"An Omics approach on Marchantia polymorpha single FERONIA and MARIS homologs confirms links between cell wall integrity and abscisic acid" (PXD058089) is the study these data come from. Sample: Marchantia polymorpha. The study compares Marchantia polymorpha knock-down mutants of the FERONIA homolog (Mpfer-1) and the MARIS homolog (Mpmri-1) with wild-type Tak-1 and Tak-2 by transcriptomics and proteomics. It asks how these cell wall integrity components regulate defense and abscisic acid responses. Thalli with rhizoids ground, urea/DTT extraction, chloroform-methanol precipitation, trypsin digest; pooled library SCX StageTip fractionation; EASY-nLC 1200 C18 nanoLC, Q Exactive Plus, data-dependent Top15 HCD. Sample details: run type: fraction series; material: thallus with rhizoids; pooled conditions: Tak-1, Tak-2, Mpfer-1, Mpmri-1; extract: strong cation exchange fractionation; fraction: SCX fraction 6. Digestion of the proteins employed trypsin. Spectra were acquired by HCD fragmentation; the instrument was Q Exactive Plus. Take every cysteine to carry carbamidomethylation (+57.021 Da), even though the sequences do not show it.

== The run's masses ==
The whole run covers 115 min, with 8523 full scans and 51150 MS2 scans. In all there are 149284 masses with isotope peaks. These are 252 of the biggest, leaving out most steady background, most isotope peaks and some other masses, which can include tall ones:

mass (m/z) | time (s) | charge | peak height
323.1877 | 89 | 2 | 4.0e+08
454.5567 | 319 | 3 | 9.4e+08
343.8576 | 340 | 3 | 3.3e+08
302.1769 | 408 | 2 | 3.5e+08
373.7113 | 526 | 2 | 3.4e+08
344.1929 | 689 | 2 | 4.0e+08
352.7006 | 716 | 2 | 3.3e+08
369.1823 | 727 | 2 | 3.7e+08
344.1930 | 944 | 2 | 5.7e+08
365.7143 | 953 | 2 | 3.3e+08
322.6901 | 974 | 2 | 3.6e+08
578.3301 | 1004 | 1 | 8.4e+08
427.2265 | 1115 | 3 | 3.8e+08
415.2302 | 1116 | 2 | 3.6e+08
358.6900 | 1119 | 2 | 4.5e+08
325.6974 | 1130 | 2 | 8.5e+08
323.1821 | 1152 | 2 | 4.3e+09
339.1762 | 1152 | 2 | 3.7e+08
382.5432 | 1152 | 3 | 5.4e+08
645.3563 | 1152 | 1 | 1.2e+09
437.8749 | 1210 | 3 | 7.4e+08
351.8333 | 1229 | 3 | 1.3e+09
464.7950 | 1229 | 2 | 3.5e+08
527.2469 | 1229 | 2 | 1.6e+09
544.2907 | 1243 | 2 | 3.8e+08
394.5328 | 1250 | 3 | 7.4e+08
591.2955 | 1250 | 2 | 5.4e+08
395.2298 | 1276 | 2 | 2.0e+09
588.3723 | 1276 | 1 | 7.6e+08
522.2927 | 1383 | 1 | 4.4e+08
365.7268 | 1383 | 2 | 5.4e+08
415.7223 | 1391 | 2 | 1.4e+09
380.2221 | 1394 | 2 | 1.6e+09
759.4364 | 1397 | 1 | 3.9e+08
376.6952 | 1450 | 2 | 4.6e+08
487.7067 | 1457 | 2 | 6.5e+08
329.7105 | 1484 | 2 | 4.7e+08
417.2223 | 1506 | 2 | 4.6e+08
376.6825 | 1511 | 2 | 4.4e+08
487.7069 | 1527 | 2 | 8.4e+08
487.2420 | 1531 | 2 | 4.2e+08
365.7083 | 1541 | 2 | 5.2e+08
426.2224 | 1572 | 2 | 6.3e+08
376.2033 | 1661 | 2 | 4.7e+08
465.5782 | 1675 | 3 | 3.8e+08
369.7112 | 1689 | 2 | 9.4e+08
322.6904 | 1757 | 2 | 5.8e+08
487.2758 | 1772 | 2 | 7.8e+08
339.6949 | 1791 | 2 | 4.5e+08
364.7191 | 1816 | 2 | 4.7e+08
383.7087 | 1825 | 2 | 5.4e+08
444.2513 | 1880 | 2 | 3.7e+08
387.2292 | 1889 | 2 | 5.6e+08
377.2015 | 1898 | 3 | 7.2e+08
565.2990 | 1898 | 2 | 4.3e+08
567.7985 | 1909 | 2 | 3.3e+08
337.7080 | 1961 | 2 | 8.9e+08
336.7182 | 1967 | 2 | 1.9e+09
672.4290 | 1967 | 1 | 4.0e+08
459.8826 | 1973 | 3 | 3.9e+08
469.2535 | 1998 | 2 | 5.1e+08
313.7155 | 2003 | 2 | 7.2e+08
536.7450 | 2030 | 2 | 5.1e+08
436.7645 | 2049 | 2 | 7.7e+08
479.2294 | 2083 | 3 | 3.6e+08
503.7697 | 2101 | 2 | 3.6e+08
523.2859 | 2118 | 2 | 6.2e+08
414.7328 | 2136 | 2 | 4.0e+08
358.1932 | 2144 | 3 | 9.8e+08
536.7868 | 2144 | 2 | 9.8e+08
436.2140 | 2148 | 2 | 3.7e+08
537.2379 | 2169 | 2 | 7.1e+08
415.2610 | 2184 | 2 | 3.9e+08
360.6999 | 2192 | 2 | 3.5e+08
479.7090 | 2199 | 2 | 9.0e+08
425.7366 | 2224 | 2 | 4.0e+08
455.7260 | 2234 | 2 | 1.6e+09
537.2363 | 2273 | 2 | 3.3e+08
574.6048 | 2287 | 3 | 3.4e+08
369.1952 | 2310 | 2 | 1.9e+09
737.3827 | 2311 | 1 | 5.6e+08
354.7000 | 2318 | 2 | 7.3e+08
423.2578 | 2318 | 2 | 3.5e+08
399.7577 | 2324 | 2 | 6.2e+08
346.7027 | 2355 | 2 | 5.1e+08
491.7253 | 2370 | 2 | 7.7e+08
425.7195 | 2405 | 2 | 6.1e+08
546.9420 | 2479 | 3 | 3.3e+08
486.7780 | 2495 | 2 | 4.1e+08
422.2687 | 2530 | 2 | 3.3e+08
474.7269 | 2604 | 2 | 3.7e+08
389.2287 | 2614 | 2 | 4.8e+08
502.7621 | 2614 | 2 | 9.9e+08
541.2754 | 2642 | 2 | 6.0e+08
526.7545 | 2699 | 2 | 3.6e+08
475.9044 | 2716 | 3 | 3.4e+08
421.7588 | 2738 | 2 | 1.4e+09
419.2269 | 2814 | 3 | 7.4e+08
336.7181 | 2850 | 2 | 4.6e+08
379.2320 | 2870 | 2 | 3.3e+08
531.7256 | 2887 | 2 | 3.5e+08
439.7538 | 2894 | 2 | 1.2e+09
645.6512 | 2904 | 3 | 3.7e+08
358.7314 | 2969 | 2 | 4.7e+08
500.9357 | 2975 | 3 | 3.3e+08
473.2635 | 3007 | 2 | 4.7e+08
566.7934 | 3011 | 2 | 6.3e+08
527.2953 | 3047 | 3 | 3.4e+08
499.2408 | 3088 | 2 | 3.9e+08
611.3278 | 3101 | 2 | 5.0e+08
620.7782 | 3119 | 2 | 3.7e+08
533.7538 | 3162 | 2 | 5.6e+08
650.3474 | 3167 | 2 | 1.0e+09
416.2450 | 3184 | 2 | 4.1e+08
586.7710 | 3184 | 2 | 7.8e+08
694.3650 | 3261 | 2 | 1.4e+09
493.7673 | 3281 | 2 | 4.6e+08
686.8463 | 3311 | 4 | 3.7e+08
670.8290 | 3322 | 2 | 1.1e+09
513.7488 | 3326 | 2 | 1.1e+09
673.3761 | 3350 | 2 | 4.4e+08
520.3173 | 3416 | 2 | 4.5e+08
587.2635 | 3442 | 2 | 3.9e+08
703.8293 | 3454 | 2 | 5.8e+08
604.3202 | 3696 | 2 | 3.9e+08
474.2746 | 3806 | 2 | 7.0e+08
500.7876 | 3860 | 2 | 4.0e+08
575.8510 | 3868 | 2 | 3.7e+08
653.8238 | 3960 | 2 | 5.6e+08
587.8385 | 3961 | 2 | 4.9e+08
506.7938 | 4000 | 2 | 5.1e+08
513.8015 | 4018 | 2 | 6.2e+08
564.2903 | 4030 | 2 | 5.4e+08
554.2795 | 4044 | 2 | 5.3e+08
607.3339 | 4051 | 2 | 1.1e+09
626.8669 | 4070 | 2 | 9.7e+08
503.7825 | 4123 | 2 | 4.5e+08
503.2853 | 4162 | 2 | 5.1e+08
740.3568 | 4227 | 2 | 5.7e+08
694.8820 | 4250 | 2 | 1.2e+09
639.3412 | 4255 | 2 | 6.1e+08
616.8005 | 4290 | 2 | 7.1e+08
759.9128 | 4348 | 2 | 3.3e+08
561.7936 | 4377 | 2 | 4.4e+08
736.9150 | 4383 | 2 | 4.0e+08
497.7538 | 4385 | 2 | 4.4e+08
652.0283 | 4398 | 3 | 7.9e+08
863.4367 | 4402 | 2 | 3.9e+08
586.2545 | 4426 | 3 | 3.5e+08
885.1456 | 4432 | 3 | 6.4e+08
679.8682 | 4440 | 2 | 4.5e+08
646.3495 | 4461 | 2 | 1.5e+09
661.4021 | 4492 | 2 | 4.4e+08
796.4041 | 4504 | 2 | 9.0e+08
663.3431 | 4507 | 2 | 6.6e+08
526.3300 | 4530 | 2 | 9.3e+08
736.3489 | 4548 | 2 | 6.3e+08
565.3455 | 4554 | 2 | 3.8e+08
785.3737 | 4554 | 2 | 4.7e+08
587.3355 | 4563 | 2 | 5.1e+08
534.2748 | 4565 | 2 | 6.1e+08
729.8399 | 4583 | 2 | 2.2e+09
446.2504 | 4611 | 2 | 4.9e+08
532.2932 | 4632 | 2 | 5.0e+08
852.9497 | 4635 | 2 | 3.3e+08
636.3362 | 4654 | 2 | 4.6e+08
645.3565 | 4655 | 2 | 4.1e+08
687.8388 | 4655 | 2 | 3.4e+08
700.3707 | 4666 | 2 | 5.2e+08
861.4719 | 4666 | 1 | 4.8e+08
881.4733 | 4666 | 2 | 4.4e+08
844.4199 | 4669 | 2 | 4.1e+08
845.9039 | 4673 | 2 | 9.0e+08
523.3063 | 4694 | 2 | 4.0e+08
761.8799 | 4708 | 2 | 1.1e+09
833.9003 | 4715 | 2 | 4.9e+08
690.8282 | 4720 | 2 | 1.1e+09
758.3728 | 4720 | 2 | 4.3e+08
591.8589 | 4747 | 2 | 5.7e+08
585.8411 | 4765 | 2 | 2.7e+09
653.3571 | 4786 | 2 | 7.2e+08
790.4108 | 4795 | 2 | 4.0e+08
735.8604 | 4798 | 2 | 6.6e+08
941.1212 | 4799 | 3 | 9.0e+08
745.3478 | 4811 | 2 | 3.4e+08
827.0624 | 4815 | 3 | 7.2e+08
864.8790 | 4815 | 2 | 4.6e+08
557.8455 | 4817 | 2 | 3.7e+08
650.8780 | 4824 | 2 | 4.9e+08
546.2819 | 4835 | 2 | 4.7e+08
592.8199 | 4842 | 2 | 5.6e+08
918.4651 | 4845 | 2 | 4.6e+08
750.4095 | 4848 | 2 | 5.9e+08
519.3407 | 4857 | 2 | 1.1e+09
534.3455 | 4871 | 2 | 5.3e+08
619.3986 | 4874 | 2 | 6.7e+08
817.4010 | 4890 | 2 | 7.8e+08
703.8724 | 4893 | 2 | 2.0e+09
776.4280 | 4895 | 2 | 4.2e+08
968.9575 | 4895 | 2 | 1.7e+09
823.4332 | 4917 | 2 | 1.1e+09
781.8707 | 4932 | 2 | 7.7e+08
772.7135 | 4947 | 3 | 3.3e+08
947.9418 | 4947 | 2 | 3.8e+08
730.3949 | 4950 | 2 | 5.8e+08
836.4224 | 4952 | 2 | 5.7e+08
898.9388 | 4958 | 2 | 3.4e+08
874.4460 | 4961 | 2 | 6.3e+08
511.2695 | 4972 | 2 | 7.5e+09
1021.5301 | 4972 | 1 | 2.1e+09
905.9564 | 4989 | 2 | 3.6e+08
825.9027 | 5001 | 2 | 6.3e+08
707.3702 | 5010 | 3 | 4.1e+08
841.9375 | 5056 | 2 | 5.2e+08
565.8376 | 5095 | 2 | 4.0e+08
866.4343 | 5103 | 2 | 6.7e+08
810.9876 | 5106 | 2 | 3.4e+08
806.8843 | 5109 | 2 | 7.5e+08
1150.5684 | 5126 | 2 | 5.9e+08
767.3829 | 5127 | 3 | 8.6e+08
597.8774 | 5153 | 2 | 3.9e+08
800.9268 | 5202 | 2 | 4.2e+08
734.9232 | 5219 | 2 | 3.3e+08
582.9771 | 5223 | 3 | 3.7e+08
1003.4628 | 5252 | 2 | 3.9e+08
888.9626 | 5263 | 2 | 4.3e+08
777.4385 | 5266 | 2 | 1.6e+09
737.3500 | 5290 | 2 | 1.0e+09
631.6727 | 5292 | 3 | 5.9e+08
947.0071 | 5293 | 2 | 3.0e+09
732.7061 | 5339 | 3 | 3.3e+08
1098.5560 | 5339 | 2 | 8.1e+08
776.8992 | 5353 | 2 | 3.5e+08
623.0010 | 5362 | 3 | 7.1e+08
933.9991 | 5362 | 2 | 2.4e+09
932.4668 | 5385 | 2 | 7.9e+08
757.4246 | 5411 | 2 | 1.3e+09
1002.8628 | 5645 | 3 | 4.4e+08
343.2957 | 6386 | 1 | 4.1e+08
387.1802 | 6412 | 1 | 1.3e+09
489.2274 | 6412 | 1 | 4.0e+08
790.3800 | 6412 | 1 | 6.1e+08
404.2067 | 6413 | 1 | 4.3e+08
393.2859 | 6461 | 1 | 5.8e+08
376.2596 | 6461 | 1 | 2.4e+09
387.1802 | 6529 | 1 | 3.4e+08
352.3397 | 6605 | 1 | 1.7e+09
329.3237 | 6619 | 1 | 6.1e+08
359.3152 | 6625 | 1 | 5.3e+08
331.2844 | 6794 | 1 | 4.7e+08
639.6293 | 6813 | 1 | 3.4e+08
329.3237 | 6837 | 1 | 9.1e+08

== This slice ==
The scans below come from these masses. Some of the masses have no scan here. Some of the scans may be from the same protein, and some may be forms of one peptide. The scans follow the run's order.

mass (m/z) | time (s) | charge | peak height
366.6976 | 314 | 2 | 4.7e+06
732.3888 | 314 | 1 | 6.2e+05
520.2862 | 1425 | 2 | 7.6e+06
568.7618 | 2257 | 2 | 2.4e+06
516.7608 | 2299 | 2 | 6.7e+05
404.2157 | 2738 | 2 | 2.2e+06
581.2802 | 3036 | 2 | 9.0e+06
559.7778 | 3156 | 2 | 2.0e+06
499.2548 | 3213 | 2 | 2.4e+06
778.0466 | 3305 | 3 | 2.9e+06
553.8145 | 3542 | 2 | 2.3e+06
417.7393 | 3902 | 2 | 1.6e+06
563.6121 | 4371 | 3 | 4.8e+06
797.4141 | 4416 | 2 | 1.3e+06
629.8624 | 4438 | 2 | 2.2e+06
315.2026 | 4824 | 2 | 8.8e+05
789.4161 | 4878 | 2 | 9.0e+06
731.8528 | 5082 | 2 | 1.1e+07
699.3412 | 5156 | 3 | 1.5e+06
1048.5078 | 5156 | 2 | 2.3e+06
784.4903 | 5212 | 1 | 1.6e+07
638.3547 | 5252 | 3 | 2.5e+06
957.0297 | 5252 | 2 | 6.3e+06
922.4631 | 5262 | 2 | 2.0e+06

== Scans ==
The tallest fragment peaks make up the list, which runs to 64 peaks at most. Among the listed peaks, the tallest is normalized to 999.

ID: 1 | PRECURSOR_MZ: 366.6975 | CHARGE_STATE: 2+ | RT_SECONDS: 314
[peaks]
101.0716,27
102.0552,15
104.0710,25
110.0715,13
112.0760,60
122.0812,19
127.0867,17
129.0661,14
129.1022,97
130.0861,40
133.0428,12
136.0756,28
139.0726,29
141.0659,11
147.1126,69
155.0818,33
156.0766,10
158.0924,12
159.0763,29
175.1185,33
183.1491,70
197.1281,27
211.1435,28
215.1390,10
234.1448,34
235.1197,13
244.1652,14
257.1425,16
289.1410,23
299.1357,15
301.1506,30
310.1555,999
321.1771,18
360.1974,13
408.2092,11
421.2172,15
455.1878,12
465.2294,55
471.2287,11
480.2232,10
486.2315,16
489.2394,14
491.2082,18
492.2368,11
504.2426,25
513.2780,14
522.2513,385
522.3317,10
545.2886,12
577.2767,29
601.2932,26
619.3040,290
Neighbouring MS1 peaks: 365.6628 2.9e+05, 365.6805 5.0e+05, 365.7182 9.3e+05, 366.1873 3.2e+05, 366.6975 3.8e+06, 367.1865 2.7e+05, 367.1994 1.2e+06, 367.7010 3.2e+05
Proposed peptide: LPGGSSSK
Reliability: 0.99
From: Uncharacterized protein (AXG93_3017s1330, A0A176WJ31)
Fragment annotation: 147.1126 = y1 +K | 234.1448 = y2 +S | 321.1771 = y3 +S | 408.2092 = y4 +S | 465.2294 = y5 +G | 522.2513 = y6 +G | 619.3040 = y7 +P | 310.1555 = y7²⁺ | 211.1435 = b2 +LP | 129.1022 = y1-H2O | 130.0861 = y1-NH3 | 504.2426 = y6-H2O | 601.2932 = y7-H2O | 301.1506 = y7-H2O²⁺ | 183.1491 = a2 | 127.0867 = int. PG-CO | 155.0818 = int. PG | 299.1357 = int. PGGS

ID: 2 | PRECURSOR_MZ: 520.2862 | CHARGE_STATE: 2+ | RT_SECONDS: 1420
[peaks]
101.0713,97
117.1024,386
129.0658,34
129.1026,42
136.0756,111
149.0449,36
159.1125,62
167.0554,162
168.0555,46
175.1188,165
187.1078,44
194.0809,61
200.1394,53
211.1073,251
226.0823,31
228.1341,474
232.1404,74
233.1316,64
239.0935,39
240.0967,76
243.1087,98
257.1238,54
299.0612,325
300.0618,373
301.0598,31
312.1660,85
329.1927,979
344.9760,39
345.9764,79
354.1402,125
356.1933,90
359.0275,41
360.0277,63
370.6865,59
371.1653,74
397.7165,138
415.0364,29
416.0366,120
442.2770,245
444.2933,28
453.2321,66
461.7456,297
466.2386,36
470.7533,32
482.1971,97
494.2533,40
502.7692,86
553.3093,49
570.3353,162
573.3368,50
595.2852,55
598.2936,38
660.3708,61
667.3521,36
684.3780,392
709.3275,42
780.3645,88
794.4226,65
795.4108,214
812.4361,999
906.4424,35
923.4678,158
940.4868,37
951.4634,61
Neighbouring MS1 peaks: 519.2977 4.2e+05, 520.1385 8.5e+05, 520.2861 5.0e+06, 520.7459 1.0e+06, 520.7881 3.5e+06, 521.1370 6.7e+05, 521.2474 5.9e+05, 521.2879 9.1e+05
Proposed peptide: VQQNQLPGR
Reliability: 0.99
From: PsbP C-terminal domain-containing protein (AXG93_4689s1060, A0A176WLW7)
Fragment annotation: 175.1188 = y1 +R | 232.1404 = y2 +G | 329.1927 = y3 +P | 442.2770 = y4 +L | 570.3353 = y5 +Q | 684.3780 = y6 +N | 812.4361 = y7 +Q | 940.4868 = y8 +Q | 470.7533 = y8²⁺ | 228.1341 = b2 +VQ | 356.1933 = b3 +Q | 598.2936 = b5 +NQ | 312.1660 = y3-NH3 | 553.3093 = y5-NH3 | 667.3521 = y6-NH3 | 795.4108 = y7-NH3 | 923.4678 = y8-NH3 | 211.1073 = b2-NH3 | 200.1394 = a2 | 243.1087 = int. QN | 257.1238 = int. QQ | 371.1653 = int. QQN | 101.0713 = imm Q

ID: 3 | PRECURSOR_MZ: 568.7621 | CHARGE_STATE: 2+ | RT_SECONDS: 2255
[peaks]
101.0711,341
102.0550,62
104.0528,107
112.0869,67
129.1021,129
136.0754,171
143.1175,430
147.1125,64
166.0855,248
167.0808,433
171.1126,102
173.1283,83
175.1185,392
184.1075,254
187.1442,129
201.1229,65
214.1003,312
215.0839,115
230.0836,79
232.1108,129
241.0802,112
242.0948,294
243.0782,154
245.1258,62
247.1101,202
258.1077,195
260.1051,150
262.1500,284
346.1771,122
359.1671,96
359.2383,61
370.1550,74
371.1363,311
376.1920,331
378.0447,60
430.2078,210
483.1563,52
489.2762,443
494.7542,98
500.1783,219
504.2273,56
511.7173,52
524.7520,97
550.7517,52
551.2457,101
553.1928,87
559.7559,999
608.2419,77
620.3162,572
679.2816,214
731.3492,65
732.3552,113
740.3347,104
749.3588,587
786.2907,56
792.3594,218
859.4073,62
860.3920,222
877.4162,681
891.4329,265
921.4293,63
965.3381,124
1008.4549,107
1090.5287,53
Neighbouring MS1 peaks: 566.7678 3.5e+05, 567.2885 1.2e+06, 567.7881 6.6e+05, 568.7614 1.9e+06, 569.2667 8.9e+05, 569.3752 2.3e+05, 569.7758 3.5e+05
Proposed peptide: QMQEMLNSR
Reliability: 0.99
From: non-specific serine/threonine protein kinase (AXG93_723s1140, A0A176VD17)
Fragment annotation: 175.1185 = y1 +R | 262.1500 = y2 +S | 376.1920 = y3 +N | 489.2762 = y4 +L | 620.3162 = y5 +M | 749.3588 = y6 +E | 877.4162 = y7 +Q | 1008.4549 = y8 +M | 260.1051 = b2 +QM | 245.1258 = y2-NH3 | 359.1671 = y3-NH3 | 731.3492 = y6-H2O | 859.4073 = y7-H2O | 860.3920 = y7-NH3 | 430.2078 = y7-H2O²⁺ | 242.0948 = b2-H2O | 243.0782 = b2-NH3 | 370.1550 = b3-H2O | 371.1363 = b3-NH3 | 500.1783 = b4-NH3 | 101.0711 = a1 | 232.1108 = a2 | 559.7559 = p-H2O²⁺ | 258.1077 = int. QE | 102.0550 = imm E | 104.0528 = imm M | 112.0869 = imm R-NH3

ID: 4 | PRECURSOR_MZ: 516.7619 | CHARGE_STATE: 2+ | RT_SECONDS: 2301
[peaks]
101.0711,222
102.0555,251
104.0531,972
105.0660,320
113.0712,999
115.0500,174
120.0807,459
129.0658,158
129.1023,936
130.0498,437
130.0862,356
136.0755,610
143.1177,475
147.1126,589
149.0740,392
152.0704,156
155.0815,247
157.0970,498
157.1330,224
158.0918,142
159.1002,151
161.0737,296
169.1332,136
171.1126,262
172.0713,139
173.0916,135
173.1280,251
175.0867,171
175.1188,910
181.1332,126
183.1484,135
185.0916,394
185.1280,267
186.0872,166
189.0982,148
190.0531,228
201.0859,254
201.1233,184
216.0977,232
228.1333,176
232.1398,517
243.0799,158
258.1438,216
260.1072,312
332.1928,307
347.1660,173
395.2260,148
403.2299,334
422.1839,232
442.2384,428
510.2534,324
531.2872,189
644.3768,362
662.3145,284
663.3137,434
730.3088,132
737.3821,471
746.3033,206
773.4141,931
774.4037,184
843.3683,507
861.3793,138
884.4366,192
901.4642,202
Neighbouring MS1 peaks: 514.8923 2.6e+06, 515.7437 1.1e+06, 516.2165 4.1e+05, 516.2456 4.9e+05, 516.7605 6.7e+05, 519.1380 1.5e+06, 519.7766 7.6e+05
Proposed peptide: MQELQVER
Reliability: 0.99
From: Uroporphyrinogen decarboxylase (MARPO_0015s0009, A0A2R6XGE6)
Fragment annotation: 175.1188 = y1 +R | 403.2299 = y3 +VE | 531.2872 = y4 +Q | 644.3768 = y5 +L | 773.4141 = y6 +E | 901.4642 = y7 +Q | 260.1072 = b2 +MQ | 158.0918 = y1-NH3 | 884.4366 = y7-NH3 | 442.2384 = y7-H2O²⁺ | 243.0799 = b2-NH3 | 101.0711 = imm Q | 102.0555 = imm E | 104.0531 = imm M

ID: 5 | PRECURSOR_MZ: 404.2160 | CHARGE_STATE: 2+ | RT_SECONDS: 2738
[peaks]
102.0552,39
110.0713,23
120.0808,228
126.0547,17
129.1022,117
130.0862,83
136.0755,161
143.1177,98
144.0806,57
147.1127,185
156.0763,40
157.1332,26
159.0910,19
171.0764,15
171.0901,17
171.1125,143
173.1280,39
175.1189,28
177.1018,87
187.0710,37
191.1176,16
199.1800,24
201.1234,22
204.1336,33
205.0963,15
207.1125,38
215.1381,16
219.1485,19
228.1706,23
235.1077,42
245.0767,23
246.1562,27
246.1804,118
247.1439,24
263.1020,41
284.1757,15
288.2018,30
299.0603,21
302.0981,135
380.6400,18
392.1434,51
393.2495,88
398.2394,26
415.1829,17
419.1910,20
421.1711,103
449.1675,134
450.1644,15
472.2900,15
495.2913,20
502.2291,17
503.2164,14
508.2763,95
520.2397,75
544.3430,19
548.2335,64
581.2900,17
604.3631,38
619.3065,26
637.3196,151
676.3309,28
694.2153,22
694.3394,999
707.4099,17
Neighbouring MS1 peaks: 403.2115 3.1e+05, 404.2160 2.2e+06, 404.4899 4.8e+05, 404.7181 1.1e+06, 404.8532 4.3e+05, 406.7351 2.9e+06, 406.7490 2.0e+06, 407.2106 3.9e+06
Proposed peptide: LGEDFVK
Reliability: 0.99
From: RNA polymerase Rpb4/RPC9 core domain-containing protein (AXG93_3507s1220, A0A176VEI9)
Fragment annotation: 147.1127 = y1 +K | 246.1804 = y2 +V | 393.2495 = y3 +F | 508.2763 = y4 +D | 637.3196 = y5 +E | 694.3394 = y6 +G | 171.1125 = b2 +LG | 415.1829 = b4 +ED | 129.1022 = y1-H2O | 130.0862 = y1-NH3 | 228.1706 = y2-H2O | 619.3065 = y5-H2O | 676.3309 = y6-H2O | 143.1177 = a2 | 187.0710 = int. GE | 219.1485 = int. FV-CO | 235.1077 = int. DF-CO | 245.0767 = int. ED | 247.1439 = int. FV | 263.1020 = int. DF | 302.0981 = int. GED | 392.1434 = int. EDF | 449.1675 = int. GEDF | 102.0552 = imm E | 120.0808 = imm F

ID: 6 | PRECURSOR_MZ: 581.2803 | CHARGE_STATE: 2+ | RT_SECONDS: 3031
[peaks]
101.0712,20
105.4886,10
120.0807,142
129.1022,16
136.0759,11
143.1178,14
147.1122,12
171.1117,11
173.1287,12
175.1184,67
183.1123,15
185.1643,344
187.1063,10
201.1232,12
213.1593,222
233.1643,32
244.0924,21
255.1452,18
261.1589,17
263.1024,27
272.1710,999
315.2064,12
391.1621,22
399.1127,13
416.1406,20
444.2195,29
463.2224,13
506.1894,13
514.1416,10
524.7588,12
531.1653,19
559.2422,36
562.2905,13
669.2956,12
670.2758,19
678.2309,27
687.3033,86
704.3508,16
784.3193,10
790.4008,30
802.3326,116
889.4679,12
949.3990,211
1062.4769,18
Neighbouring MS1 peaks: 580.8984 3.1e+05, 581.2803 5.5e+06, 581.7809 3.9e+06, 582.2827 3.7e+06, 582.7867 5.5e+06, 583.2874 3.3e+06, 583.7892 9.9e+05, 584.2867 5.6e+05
Proposed peptide: VLFDQDGDPR
Reliability: 0.99
From: non-specific serine/threonine protein kinase (AXG93_723s1140, A0A176VD17)
Fragment annotation: 175.1184 = y1 +R | 272.1710 = y2 +P | 444.2195 = y4 +GD | 559.2422 = y5 +D | 687.3033 = y6 +Q | 802.3326 = y7 +D | 949.3990 = y8 +F | 1062.4769 = y9 +L | 213.1593 = b2 +VL | 255.1452 = y2-NH3 | 669.2956 = y6-H2O | 670.2758 = y6-NH3 | 784.3193 = y7-H2O | 185.1643 = a2 | 233.1643 = int. LF-CO | 244.0924 = int. DQ | 261.1589 = int. LF | 263.1024 = int. FD | 391.1621 = int. FDQ | 416.1406 = int. DQDG | 506.1894 = int. FDQD | 101.0712 = imm Q | 120.0807 = imm F

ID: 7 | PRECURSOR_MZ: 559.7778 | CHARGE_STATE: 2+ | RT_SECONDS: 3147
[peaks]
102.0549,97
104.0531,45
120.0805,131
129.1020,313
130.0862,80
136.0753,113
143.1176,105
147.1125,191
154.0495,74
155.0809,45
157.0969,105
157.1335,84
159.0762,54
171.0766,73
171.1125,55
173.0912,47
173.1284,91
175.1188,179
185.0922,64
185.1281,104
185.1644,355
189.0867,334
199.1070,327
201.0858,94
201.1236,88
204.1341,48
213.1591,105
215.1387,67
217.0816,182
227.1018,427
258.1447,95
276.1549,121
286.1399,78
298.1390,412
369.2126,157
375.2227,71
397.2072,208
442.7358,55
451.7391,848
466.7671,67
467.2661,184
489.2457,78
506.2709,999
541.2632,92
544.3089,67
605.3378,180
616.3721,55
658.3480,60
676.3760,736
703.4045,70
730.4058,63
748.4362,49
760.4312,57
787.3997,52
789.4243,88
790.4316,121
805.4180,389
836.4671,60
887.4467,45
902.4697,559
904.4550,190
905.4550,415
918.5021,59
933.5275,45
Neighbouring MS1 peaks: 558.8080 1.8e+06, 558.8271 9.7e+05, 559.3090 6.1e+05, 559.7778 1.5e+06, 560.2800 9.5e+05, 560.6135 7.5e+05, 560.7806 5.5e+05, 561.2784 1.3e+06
Proposed peptide: SEPEAVPSFR
Reliability: 0.99
From: non-specific serine/threonine protein kinase (AXG93_723s1140, A0A176VD17)
Fragment annotation: 175.1188 = y1 +R | 506.2709 = y4 +PSF | 605.3378 = y5 +V | 676.3760 = y6 +A | 805.4180 = y7 +E | 902.4697 = y8 +P | 451.7391 = y8²⁺ | 217.0816 = b2 +SE | 489.2457 = y4-NH3 | 442.7358 = y8-H2O²⁺ | 189.0867 = a2 | 286.1399 = a3 | 143.1176 = int. AV-CO | 157.0969 = int. PS-CO | 171.1125 = int. AV | 173.0912 = int. EA-CO | 185.0922 = int. PS | 199.1070 = int. EP-CO | 201.0858 = int. EA | 227.1018 = int. EP | 298.1390 = int. PEA | 397.2072 = int. PEAV | 102.0549 = imm E | 120.0805 = imm F

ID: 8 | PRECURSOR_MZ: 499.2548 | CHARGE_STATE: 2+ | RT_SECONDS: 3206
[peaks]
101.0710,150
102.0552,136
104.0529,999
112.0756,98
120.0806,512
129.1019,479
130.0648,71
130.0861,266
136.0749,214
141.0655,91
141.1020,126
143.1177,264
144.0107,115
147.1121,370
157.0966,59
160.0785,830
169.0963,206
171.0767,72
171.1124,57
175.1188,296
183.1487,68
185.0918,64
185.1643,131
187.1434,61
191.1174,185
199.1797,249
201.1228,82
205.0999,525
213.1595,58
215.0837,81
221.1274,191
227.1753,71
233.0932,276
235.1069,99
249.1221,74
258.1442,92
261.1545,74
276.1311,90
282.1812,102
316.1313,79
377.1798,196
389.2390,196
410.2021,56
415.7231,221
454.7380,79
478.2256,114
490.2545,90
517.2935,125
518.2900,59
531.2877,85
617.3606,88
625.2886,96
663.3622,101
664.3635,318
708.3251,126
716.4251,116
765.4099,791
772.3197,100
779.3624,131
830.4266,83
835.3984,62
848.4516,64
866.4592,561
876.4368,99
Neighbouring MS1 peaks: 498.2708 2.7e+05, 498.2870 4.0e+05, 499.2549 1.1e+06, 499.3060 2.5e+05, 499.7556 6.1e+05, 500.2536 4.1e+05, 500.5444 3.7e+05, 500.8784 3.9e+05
Proposed peptide: MTTFQLEK
Reliability: 0.99
From: Geranylgeranyl transferase type-2 subunit beta (AXG93_613s1110, A0A176VKL8)
Fragment annotation: 147.1121 = y1 +K | 389.2390 = y3 +LE | 517.2935 = y4 +Q | 664.3635 = y5 +F | 765.4099 = y6 +T | 866.4592 = y7 +T | 233.0932 = b2 +MT | 129.1019 = y1-H2O | 130.0861 = y1-NH3 | 258.1442 = y2-H2O | 848.4516 = y7-H2O | 215.0837 = b2-H2O | 316.1313 = b3-H2O | 205.0999 = a2 | 221.1274 = int. TF-CO | 249.1221 = int. TF | 276.1311 = int. FQ | 377.1798 = int. TFQ | 478.2256 = int. TTFQ | 101.0710 = imm Q | 102.0552 = imm E | 104.0529 = imm M | 120.0806 = imm F

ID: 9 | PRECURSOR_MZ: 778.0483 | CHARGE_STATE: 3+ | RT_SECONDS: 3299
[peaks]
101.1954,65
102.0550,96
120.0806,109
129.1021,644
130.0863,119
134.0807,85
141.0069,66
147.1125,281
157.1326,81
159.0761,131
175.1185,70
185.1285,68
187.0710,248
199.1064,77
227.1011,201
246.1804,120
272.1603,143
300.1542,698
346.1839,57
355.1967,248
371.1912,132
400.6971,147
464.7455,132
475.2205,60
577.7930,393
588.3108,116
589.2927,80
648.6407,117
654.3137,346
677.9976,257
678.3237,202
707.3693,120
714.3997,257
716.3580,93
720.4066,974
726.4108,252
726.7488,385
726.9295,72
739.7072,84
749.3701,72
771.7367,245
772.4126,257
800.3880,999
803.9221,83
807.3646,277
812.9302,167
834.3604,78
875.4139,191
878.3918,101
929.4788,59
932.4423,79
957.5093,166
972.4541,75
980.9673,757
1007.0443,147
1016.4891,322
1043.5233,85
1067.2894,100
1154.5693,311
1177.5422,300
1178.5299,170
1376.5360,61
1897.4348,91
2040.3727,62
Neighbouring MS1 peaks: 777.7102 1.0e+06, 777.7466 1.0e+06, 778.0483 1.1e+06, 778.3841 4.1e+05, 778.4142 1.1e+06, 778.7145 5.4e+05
Proposed peptide: DAIAPNHDTLEPEKPDLENGR isolated at M+1
Reliability: 0.99
From: non-specific serine/threonine protein kinase (AXG93_723s1140, A0A176VD17)
Fragment annotation: 175.1185 = y1 +R | 346.1839 = y3 +NG | 475.2205 = y4 +E | 588.3108 = y5 +L | 800.3880 = y7 +PD | 400.6971 = y7²⁺ | 464.7455 = y8²⁺ +K | 1154.5693 = y10 +PE | 577.7930 = y10²⁺ | 749.3701 = y13²⁺ +TLE | 875.4139 = y15²⁺ +HD | 932.4423 = y16²⁺ +N | 980.9673 = y17²⁺ +P | 1016.4891 = y18²⁺ +A | 677.9976 = y18³⁺ | 187.0710 = b2 +DA | 300.1542 = b3 +I | 371.1912 = b4 +A | 834.3604 = b8 | 1177.5422 = b11 +TLE | 972.4541 = y17-NH3²⁺ | 159.0761 = a2 | 272.1603 = a3 | 157.1326 = int. AI-CO | 185.1285 = int. AI | 199.1064 = int. EP-CO | 227.1011 = int. EP | 355.1967 = int. PEK | 102.0550 = imm E

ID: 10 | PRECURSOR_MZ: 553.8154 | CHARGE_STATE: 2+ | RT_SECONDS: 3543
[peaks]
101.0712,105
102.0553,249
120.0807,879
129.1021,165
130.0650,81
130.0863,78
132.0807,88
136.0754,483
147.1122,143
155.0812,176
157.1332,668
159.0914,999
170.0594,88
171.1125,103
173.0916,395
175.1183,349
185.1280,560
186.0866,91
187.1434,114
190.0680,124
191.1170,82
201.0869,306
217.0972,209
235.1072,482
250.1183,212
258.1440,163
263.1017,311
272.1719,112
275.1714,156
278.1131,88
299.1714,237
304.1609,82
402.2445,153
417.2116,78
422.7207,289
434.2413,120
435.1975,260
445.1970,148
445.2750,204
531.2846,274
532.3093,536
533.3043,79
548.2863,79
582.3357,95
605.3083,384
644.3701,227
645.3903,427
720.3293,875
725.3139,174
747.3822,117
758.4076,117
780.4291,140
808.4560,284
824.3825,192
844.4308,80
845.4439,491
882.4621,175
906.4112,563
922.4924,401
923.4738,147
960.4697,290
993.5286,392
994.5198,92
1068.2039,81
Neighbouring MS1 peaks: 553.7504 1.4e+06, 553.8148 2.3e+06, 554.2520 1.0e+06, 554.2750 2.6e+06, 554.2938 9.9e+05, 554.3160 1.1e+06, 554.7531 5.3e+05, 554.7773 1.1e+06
Proposed peptide: IANYISGLQK
Reliability: 0.99
From: Geranylgeranyl transferase type-2 subunit beta (AXG93_613s1110, A0A176VKL8)
Fragment annotation: 147.1122 = y1 +K | 275.1714 = y2 +Q | 445.2750 = y4 +GL | 532.3093 = y5 +S | 645.3903 = y6 +I | 808.4560 = y7 +Y | 922.4924 = y8 +N | 993.5286 = y9 +A | 185.1280 = b2 +IA | 299.1714 = b3 +N | 129.1021 = y1-H2O | 130.0863 = y1-NH3 | 258.1440 = y2-NH3 | 157.1332 = a2 | 101.0712 = imm Q | 136.0754 = imm Y
Looks chimeric with: FDSNLENLR, 2+, precursor 554.27. Ions: 175.1183 = y1 | 263.1017 = b2 | 402.2445 = y3 | 531.2846 = y4 | 644.3701 = y5 | 758.4076 = y6 | 845.4439 = y7 | 960.4697 = y8

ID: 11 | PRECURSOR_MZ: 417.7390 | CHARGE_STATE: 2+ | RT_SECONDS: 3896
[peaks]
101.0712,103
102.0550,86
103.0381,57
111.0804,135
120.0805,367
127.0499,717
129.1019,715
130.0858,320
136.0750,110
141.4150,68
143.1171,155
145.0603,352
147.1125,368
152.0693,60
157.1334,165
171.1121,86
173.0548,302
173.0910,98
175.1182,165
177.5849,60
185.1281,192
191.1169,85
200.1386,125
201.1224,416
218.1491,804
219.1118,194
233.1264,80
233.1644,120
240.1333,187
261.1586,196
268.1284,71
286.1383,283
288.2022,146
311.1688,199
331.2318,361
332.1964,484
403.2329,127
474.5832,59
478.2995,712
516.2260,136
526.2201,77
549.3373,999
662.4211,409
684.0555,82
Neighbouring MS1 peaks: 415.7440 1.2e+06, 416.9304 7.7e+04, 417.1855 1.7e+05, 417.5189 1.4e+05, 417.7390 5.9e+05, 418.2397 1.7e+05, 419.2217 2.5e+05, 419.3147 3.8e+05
Proposed peptide: GDLAFLAK
Reliability: 0.99
From: non-specific serine/threonine protein kinase (AXG93_723s1140, A0A176VD17)
Fragment annotation: 147.1125 = y1 +K | 218.1491 = y2 +A | 331.2318 = y3 +L | 478.2995 = y4 +F | 549.3373 = y5 +A | 662.4211 = y6 +L | 173.0548 = b2 +GD | 286.1383 = b3 +L | 129.1019 = y1-H2O | 130.0858 = y1-NH3 | 200.1386 = y2-H2O | 201.1224 = y2-NH3 | 268.1284 = b3-H2O | 145.0603 = a2 | 157.1334 = int. LA-CO | 185.1281 = int. LA | 191.1169 = int. AF-CO | 219.1118 = int. AF | 233.1644 = int. FL-CO | 261.1586 = int. FL | 332.1964 = int. LAF | 403.2329 = int. AFLA | 120.0805 = imm F

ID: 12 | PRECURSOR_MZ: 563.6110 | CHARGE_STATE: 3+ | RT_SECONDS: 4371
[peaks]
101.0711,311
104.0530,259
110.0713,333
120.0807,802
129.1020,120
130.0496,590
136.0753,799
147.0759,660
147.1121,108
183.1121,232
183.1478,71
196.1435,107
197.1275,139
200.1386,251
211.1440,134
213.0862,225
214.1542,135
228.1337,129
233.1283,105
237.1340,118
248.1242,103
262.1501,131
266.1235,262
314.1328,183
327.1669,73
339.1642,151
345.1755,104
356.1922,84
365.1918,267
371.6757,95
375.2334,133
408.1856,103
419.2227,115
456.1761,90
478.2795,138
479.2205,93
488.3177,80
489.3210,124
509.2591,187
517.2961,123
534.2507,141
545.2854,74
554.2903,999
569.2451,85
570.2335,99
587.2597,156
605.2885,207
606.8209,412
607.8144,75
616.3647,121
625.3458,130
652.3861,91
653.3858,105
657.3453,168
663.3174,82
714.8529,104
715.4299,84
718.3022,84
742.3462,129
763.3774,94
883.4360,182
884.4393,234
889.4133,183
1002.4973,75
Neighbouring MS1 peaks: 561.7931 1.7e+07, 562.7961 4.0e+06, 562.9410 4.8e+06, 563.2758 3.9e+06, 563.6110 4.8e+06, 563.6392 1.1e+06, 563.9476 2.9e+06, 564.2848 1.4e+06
Proposed peptide: YPDTPLIFHAN[Deamidated]GGTGK
Reliability: 0.90
From: Uroporphyrinogen decarboxylase (MARPO_0015s0009, A0A2R6XGE6)
Fragment annotation: 147.1121 = y1 +K | 419.2227 = y5 | 534.2507 = y6 +N[Deamidated] | 605.2885 = y7 +A | 742.3462 = y8 +H | 371.6757 = y8²⁺ | 889.4133 = y9 +F | 1002.4973 = y10 +I | 606.8209 = y12²⁺ +PL | 657.3453 = y13²⁺ +T | 714.8529 = y14²⁺ +D | 763.3774 = y15²⁺ +P | 509.2591 = y15³⁺ | 129.1020 = y1-H2O | 345.1755 = y4-NH3 | 233.1283 = a2 | 314.1328 = int. PDT | 110.0713 = imm H | 120.0807 = imm F | 136.0753 = imm Y

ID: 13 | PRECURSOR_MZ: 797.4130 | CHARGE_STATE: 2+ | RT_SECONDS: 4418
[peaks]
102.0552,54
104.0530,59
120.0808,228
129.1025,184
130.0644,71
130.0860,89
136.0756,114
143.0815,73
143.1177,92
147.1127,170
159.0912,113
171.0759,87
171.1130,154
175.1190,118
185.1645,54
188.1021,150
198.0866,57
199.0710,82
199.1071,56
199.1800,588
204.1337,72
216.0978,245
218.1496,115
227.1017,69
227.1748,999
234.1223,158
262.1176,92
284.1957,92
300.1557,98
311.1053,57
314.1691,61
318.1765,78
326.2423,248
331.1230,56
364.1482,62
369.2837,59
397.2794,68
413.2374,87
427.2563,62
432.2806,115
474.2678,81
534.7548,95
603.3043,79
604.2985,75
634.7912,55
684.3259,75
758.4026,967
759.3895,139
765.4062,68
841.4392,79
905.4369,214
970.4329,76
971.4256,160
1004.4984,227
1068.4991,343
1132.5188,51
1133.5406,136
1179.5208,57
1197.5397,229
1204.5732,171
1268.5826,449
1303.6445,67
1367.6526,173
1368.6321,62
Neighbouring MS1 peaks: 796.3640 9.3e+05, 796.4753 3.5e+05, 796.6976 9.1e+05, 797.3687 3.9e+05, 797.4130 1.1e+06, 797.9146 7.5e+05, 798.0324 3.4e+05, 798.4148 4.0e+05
Proposed peptide: LLVAEYM[Oxidation]PNDTLAK
Reliability: 0.99
From: non-specific serine/threonine protein kinase (AXG93_723s1140, A0A176VD17)
Fragment annotation: 147.1127 = y1 +K | 218.1496 = y2 +A | 432.2806 = y4 +TL | 758.4026 = y7 +PND | 905.4369 = y8 +M[Oxidation] | 1068.4991 = y9 +Y | 534.7548 = y9²⁺ | 1197.5397 = y10 +E | 1268.5826 = y11 +A | 634.7912 = y11²⁺ | 1367.6526 = y12 +V | 684.3259 = y12²⁺ | 227.1748 = b2 +LL | 326.2423 = b3 +V | 397.2794 = b4 +A | 129.1025 = y1-H2O | 130.0860 = y1-NH3 | 841.4392 = y8-CH4SO | 1004.4984 = y9-CH4SO | 1133.5406 = y10-CH4SO | 1179.5208 = y10-H2O | 1204.5732 = y11-CH4SO | 1303.6445 = y12-CH4SO | 199.1800 = a2 | 369.2837 = a4 | 143.1177 = int. VA-CO | 171.1130 = int. VA | 284.1957 = int. LVA | 300.1557 = int. VAE | 311.1053 = int. YM[Oxidation] | 331.1230 = int. NDT | 364.1482 = int. AEY | 413.2374 = int. LVAE | 102.0552 = imm E | 104.0530 = imm M | 136.0756 = imm Y

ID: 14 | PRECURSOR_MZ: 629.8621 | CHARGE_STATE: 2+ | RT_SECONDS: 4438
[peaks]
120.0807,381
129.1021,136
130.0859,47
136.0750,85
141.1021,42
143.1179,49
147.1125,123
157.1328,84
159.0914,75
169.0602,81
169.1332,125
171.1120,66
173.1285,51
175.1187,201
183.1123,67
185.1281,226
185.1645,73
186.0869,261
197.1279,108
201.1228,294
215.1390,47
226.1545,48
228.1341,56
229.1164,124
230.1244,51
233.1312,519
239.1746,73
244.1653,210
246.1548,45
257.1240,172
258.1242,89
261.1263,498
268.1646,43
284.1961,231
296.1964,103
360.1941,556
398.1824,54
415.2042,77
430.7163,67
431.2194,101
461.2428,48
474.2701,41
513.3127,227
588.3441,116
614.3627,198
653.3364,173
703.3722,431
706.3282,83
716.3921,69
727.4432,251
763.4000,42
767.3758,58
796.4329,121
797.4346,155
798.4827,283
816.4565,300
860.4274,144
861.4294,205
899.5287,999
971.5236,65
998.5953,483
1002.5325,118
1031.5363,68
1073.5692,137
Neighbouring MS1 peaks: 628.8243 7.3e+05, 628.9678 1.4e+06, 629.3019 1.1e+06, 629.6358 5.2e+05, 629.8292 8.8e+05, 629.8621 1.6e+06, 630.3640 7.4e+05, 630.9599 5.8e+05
Proposed peptide: M[Oxidation]LVTALTPLQR
Reliability: 0.99
From: non-specific serine/threonine protein kinase (AXG93_723s1140, A0A176VD17)
Fragment annotation: 175.1187 = y1 +R | 513.3127 = y4 +PLQ | 614.3627 = y5 +T | 727.4432 = y6 +L | 798.4827 = y7 +A | 899.5287 = y8 +T | 998.5953 = y9 +V | 261.1263 = b2 +M[Oxidation]L | 360.1941 = b3 +V | 461.2428 = b4 +T | 197.1279 = b2-CH4SO | 296.1964 = b3-CH4SO | 233.1312 = a2 | 157.1328 = int. AL-CO | 173.1285 = int. VT-CO | 183.1123 = int. VT-H2O | 185.1281 = int. AL | 201.1228 = int. VT | 215.1390 = int. LT

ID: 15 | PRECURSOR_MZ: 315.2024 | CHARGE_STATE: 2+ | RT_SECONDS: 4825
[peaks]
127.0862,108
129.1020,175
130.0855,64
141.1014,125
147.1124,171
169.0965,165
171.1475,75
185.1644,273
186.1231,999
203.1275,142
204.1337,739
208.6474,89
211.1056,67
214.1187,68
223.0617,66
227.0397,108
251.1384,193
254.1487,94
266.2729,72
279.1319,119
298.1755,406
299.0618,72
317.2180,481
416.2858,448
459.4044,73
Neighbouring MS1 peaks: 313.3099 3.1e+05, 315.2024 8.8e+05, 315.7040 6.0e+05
Proposed peptide: unknown

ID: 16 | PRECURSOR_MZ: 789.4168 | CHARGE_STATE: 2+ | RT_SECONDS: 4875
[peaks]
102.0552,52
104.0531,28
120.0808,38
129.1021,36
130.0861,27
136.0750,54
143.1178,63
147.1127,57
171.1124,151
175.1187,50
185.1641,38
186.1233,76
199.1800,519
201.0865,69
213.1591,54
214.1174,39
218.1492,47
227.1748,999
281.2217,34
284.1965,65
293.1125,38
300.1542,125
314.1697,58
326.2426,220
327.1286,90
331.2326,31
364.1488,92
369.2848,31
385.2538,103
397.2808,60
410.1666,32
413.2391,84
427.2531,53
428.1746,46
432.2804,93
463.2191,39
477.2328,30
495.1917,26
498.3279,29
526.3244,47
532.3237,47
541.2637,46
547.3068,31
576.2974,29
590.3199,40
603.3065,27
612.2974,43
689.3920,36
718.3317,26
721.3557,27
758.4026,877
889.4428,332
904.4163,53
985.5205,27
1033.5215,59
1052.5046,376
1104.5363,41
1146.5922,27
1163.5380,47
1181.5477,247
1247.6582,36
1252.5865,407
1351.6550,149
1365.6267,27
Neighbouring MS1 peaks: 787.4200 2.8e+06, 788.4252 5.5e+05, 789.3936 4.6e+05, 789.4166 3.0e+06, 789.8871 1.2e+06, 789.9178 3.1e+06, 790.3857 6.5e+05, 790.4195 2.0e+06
Against scan 13, the neutral mass is about 15.99 Da lighter. Recurring here: that scan's b2, b3, b4, y1, y2, y4 and y7. Shifted by that mass: scan 13's y8 to 889.4428, y9 to 1052.5046, y10 to 1181.5477, y11 to 1252.5865, y12 to 1351.6550.
Proposed peptide: LLVAEYMPNDTLAK
Reliability: 0.99
From: non-specific serine/threonine protein kinase (AXG93_723s1140, A0A176VD17)
Fragment annotation: 147.1127 = y1 +K | 218.1492 = y2 +A | 331.2326 = y3 +L | 432.2804 = y4 +T | 547.3068 = y5 +D | 758.4026 = y7 +PN | 889.4428 = y8 +M | 1052.5046 = y9 +Y | 1181.5477 = y10 +E | 1252.5865 = y11 +A | 1351.6550 = y12 +V | 227.1748 = b2 +LL | 326.2426 = b3 +V | 397.2808 = b4 +A | 526.3244 = b5 +E | 689.3920 = b6 +Y | 129.1021 = y1-H2O | 130.0861 = y1-NH3 | 1163.5380 = y10-H2O | 199.1800 = a2 | 369.2848 = a4 | 498.3279 = a5 | 143.1178 = int. VA-CO | 171.1124 = int. VA | 185.1641 = int. LV-CO | 201.0865 = int. AE | 213.1591 = int. LV | 284.1965 = int. LVA | 293.1125 = int. EY | 300.1542 = int. VAE | 327.1286 = int. PND | 364.1488 = int. AEY | 413.2391 = int. LVAE | 428.1746 = int. PNDT | 463.2191 = int. VAEY | 495.1917 = int. AEYM | 541.2637 = int. PNDTL | 612.2974 = int. PNDTLA | 102.0552 = imm E | 104.0531 = imm M | 136.0750 = imm Y

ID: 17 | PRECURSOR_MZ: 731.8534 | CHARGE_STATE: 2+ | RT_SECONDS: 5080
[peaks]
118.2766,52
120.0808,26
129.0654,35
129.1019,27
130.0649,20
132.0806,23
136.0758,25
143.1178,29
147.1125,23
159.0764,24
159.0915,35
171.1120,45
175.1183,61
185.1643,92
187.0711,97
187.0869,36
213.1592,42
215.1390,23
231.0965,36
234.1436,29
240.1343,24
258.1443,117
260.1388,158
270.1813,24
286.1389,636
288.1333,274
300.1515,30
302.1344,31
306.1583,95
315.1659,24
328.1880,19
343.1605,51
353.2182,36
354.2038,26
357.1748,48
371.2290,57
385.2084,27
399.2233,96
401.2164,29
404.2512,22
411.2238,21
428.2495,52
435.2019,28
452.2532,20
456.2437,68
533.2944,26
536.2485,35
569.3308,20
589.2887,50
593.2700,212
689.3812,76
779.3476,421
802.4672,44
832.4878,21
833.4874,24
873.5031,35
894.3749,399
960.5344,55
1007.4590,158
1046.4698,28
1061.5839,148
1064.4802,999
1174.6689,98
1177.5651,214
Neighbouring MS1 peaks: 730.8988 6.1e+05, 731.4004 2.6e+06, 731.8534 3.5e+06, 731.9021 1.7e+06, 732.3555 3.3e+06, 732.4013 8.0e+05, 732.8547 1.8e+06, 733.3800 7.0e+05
Proposed peptide: ADVIGLDWGTEMR
Reliability: 0.99
From: Uroporphyrinogen decarboxylase (MARPO_0015s0009, A0A2R6XGE6)
Fragment annotation: 175.1183 = y1 +R | 306.1583 = y2 +M | 435.2019 = y3 +E | 536.2485 = y4 +T | 593.2700 = y5 +G | 779.3476 = y6 +W | 894.3749 = y7 +D | 1007.4590 = y8 +L | 1064.4802 = y9 +G | 1177.5651 = y10 +I | 589.2887 = y10²⁺ | 187.0711 = b2 +AD | 286.1389 = b3 +V | 399.2233 = b4 +I | 456.2437 = b5 +G | 569.3308 = b6 +L | 1046.4698 = y9-H2O | 159.0764 = a2 | 258.1443 = a3 | 371.2290 = a4 | 428.2495 = a5 | 143.1178 = int. IG-CO | 171.1120 = int. IG | 185.1643 = int. VI-CO | 213.1592 = int. VI | 231.0965 = int. TE | 270.1813 = int. VIG | 328.1880 = int. DVI | 385.2084 = int. DVIG | 159.0915 = imm W

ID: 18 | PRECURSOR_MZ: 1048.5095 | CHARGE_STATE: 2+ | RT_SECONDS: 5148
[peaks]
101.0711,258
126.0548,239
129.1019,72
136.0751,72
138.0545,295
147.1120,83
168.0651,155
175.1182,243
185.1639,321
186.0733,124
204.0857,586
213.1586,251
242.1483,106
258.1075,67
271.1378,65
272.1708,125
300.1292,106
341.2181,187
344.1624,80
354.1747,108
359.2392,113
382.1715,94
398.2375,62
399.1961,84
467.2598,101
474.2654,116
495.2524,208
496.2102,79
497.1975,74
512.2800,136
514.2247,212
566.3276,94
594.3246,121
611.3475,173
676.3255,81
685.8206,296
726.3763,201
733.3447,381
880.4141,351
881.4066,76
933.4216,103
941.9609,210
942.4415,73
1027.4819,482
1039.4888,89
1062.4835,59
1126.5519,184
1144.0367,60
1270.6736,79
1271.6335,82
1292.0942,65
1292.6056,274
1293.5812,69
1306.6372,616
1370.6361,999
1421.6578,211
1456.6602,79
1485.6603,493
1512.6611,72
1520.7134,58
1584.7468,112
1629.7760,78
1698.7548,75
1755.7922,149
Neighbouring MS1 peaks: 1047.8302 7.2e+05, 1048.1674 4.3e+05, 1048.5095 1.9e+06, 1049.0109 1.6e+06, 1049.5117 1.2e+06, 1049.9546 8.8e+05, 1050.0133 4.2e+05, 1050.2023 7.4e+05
Proposed peptide: VLQGNVDPM[Oxidation]VFFGSDDAIR
Reliability: 0.99
From: Uroporphyrinogen decarboxylase (MARPO_0015s0009, A0A2R6XGE6)
Fragment annotation: 175.1182 = y1 +R | 359.2392 = y3 +AI | 474.2654 = y4 +D | 676.3255 = y6 +SD | 733.3447 = y7 +G | 880.4141 = y8 +F | 1027.4819 = y9 +F | 1126.5519 = y10 +V | 1370.6361 = y12 +PM[Oxidation] | 685.8206 = y12²⁺ | 1485.6603 = y13 +D | 1755.7922 = y16 +GNV | 213.1586 = b2 +VL | 341.2181 = b3 +Q | 398.2375 = b4 +G | 512.2800 = b5 +N | 611.3475 = b6 +V | 726.3763 = b7 +D | 1306.6372 = y12-CH4SO | 1421.6578 = y13-CH4SO | 933.4216 = y17-H2O²⁺ | 495.2524 = b5-NH3 | 594.3246 = b6-NH3 | 185.1639 = a2 | 242.1483 = int. LQ | 271.1378 = int. GNV | 300.1292 = int. QGN | 344.1624 = int. PM[Oxidation]V | 399.1961 = int. QGNV | 101.0711 = imm Q

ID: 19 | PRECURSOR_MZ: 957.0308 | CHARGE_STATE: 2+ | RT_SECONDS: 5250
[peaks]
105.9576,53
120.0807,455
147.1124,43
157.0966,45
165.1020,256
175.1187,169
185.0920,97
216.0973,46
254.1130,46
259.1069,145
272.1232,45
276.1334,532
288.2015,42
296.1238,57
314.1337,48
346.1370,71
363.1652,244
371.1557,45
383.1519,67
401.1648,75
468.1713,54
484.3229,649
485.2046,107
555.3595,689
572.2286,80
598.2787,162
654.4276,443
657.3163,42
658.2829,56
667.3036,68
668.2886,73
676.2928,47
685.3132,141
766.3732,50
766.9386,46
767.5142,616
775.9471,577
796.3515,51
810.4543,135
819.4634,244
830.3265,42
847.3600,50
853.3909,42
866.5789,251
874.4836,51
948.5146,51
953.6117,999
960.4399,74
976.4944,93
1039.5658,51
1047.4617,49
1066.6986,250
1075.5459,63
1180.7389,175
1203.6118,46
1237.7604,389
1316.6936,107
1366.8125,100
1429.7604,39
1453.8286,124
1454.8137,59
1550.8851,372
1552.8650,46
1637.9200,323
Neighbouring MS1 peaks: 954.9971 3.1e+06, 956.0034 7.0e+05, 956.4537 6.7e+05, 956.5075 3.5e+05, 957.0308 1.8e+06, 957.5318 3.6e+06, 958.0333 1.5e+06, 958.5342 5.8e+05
Proposed peptide: FQSPSEGNISVIVAPVLR
Reliability: 0.99
From: PsbP C-terminal domain-containing protein (AXG93_4689s1060, A0A176WLW7)
Fragment annotation: 175.1187 = y1 +R | 288.2015 = y2 +L | 484.3229 = y4 +PV | 555.3595 = y5 +A | 654.4276 = y6 +V | 767.5142 = y7 +I | 866.5789 = y8 +V | 953.6117 = y9 +S | 1066.6986 = y10 +I | 1180.7389 = y11 +N | 1237.7604 = y12 +G | 1366.8125 = y13 +E | 1453.8286 = y14 +S | 1550.8851 = y15 +P | 775.9471 = y15²⁺ | 1637.9200 = y16 +S | 819.4634 = y16²⁺ | 276.1334 = b2 +FQ | 363.1652 = b3 +S | 676.2928 = b6 +PSE | 847.3600 = b8 +GN | 960.4399 = b9 +I | 766.9386 = y15-H2O²⁺ | 810.4543 = y16-H2O²⁺ | 874.4836 = y17-H2O²⁺ | 259.1069 = b2-NH3 | 346.1370 = b3-NH3 | 658.2829 = b6-H2O | 830.3265 = b8-NH3 | 948.5146 = p-NH3²⁺ | 157.0966 = int. SP-CO | 185.0920 = int. SP | 216.0973 = int. QS | 254.1130 = int. SPS-H2O | 272.1232 = int. SPS | 296.1238 = int. PSE-H2O | 314.1337 = int. PSE | 371.1557 = int. PSEG | 401.1648 = int. SPSE | 598.2787 = int. PSEGNI | 120.0807 = imm F

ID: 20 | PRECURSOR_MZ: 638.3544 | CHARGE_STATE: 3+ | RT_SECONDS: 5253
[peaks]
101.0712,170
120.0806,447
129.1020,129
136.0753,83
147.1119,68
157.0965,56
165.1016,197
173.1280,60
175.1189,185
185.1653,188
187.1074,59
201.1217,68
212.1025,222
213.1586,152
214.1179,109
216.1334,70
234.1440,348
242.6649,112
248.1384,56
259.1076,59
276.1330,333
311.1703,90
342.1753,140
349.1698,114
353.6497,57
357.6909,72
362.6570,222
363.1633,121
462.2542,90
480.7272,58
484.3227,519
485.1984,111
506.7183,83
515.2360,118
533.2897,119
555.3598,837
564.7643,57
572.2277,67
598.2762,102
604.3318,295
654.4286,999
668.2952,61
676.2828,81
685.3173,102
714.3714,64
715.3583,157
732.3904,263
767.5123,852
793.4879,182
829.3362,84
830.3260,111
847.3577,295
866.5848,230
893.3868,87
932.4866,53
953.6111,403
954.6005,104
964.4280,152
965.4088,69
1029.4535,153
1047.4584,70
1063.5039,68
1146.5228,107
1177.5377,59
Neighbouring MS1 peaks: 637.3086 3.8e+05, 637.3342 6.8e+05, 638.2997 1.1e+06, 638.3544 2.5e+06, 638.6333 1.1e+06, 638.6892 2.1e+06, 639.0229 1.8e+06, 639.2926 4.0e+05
The same neutral mass as scan 19, at another charge and at about the same time. Recurring here: that scan's b8, y1, y4, y5, y6, y7, y8 and y9.
Proposed peptide: FQSPSEGNISVIVAPVLR
Reliability: 0.99
From: PsbP C-terminal domain-containing protein (AXG93_4689s1060, A0A176WLW7)
Fragment annotation: 175.1189 = y1 +R | 484.3227 = y4 +PVL | 242.6649 = y4²⁺ | 555.3598 = y5 +A | 654.4286 = y6 +V | 767.5123 = y7 +I | 866.5848 = y8 +V | 953.6111 = y9 +S | 276.1330 = b2 +FQ | 363.1633 = b3 +S | 676.2828 = b6 +PSE | 847.3577 = b8 +GN | 1047.4584 = b10 +IS | 1146.5228 = b11 +V | 259.1076 = b2-NH3 | 829.3362 = b8-H2O | 830.3260 = b8-NH3 | 1029.4535 = b10-H2O | 248.1384 = a2 | 173.1280 = int. IS-CO | 185.1653 = int. VI-CO | 187.1074 = int. SV | 201.1217 = int. IS | 213.1586 = int. VI | 485.1984 = int. PSEGN | 101.0712 = imm Q | 120.0806 = imm F

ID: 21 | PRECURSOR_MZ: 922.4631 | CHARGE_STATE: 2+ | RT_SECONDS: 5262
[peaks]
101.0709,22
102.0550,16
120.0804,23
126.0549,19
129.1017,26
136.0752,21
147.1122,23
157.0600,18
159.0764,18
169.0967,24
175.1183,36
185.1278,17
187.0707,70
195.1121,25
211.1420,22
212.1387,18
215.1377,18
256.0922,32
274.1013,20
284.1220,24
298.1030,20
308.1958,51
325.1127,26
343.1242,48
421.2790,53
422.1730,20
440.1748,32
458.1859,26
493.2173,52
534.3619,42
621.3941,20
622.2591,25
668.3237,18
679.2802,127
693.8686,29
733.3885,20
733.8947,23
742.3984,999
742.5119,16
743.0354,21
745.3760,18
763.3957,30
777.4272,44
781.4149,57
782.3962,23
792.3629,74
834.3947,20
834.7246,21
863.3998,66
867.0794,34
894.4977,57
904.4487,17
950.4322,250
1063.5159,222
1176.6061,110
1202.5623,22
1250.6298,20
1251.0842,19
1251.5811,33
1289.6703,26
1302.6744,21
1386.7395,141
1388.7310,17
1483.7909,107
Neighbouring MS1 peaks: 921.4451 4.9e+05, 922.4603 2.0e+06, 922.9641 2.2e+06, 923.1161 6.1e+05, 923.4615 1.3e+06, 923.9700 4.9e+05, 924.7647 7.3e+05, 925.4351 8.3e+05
Proposed peptide: GESSPPLLLSALGEACSR
Reliability: 0.99
From: non-specific serine/threonine protein kinase (AXG93_723s1140, A0A176VD17)
Fragment annotation: 175.1183 = y1 +R | 493.2173 = y4 +ACS | 622.2591 = y5 +E | 679.2802 = y6 +G | 792.3629 = y7 +L | 863.3998 = y8 +A | 950.4322 = y9 +S | 1063.5159 = y10 +L | 1176.6061 = y11 +L | 1386.7395 = y13 +PL | 693.8686 = y13²⁺ | 1483.7909 = y14 +P | 742.3984 = y14²⁺ | 187.0707 = b2 +GE | 274.1013 = b3 +S | 458.1859 = b5 +SP | 668.3237 = b7 +PL | 894.4977 = b9 +LL | 733.3885 = y14-H2O²⁺ | 256.0922 = b3-H2O | 343.1242 = b4-H2O | 440.1748 = b5-H2O | 763.3957 = b8-H2O | 159.0764 = a2 | 185.1278 = int. AL | 195.1121 = int. PP | 211.1420 = int. PL | 308.1958 = int. PPL | 421.2790 = int. PPLL | 534.3619 = int. PPLLL | 621.3941 = int. PPLLLS | 102.0550 = imm E | 733.8947 = y14-H2O²⁺+i

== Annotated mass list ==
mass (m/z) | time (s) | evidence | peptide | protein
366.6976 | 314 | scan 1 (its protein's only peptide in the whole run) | LPGGSSSK | Uncharacterized protein (A0A176WJ31) (rests on one peptide)
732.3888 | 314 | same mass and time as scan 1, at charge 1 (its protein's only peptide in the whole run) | LPGGSSSK | Uncharacterized protein (A0A176WJ31) (rests on one peptide)
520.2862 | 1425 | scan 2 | VQQNQLPGR | PsbP C-terminal domain-containing protein (A0A176WLW7)
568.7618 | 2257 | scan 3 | QMQEMLNSR | non-specific serine/threonine protein kinase (A0A176VD17)
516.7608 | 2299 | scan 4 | MQELQVER | Uroporphyrinogen decarboxylase (A0A2R6XGE6)
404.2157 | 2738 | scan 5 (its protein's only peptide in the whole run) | LGEDFVK | RNA polymerase Rpb4/RPC9 core domain-containing protein (A0A176VEI9) (rests on one peptide)
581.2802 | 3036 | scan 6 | VLFDQDGDPR | non-specific serine/threonine protein kinase (A0A176VD17)
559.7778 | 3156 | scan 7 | SEPEAVPSFR | non-specific serine/threonine protein kinase (A0A176VD17)
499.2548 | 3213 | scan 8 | MTTFQLEK | Geranylgeranyl transferase type-2 subunit beta (A0A176VKL8)
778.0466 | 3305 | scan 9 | DAIAPNHDTLEPEKPDLENGR isolated at M+1 | non-specific serine/threonine protein kinase (A0A176VD17)
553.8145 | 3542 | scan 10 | IANYISGLQK | Geranylgeranyl transferase type-2 subunit beta (A0A176VKL8)
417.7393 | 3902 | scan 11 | GDLAFLAK | non-specific serine/threonine protein kinase (A0A176VD17)
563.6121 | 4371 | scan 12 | YPDTPLIFHAN[Deamidated]GGTGK | Uroporphyrinogen decarboxylase (A0A2R6XGE6)
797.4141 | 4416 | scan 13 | LLVAEYM[Oxidation]PNDTLAK | non-specific serine/threonine protein kinase (A0A176VD17)
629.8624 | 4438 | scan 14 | M[Oxidation]LVTALTPLQR | non-specific serine/threonine protein kinase (A0A176VD17)
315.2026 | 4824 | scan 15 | unknown | -
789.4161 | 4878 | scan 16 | LLVAEYMPNDTLAK | non-specific serine/threonine protein kinase (A0A176VD17)
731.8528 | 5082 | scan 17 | ADVIGLDWGTEMR | Uroporphyrinogen decarboxylase (A0A2R6XGE6)
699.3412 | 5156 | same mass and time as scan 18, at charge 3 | VLQGNVDPM[Oxidation]VFFGSDDAIR | Uroporphyrinogen decarboxylase (A0A2R6XGE6)
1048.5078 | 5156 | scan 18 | VLQGNVDPM[Oxidation]VFFGSDDAIR | Uroporphyrinogen decarboxylase (A0A2R6XGE6)
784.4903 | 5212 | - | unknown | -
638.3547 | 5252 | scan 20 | FQSPSEGNISVIVAPVLR | PsbP C-terminal domain-containing protein (A0A176WLW7)
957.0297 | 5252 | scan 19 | FQSPSEGNISVIVAPVLR | PsbP C-terminal domain-containing protein (A0A176WLW7)
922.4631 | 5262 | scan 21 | GESSPPLLLSALGEACSR | non-specific serine/threonine protein kinase (A0A176VD17)

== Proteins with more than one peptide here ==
- Scans 2, 19 and 20: 2 peptides of PsbP C-terminal domain-containing protein (AXG93_4689s1060, A0A176WLW7). These scans cover residues 87-95 and 157-174 of its 275 residues.
- Scans 3, 6, 7, 9, 11, 13, 14, 16 and 21: 8 peptides of non-specific serine/threonine protein kinase (AXG93_723s1140, A0A176VD17). These scans cover residues 10-30, 32-41, 128-141, 186-195, 304-314, 329-346, 379-387 and 390-397 of its 490 residues.
- Scans 4, 12, 17 and 18: 4 peptides of Uroporphyrinogen decarboxylase (MARPO_0015s0009, A0A2R6XGE6). These scans cover residues 1-8, 243-258, 268-280 and 291-309 of its 370 residues.
- Scans 8 and 10: 2 peptides of Geranylgeranyl transferase type-2 subunit beta (AXG93_613s1110, A0A176VKL8). These scans cover residues 6-13 and 109-118 of its 319 residues.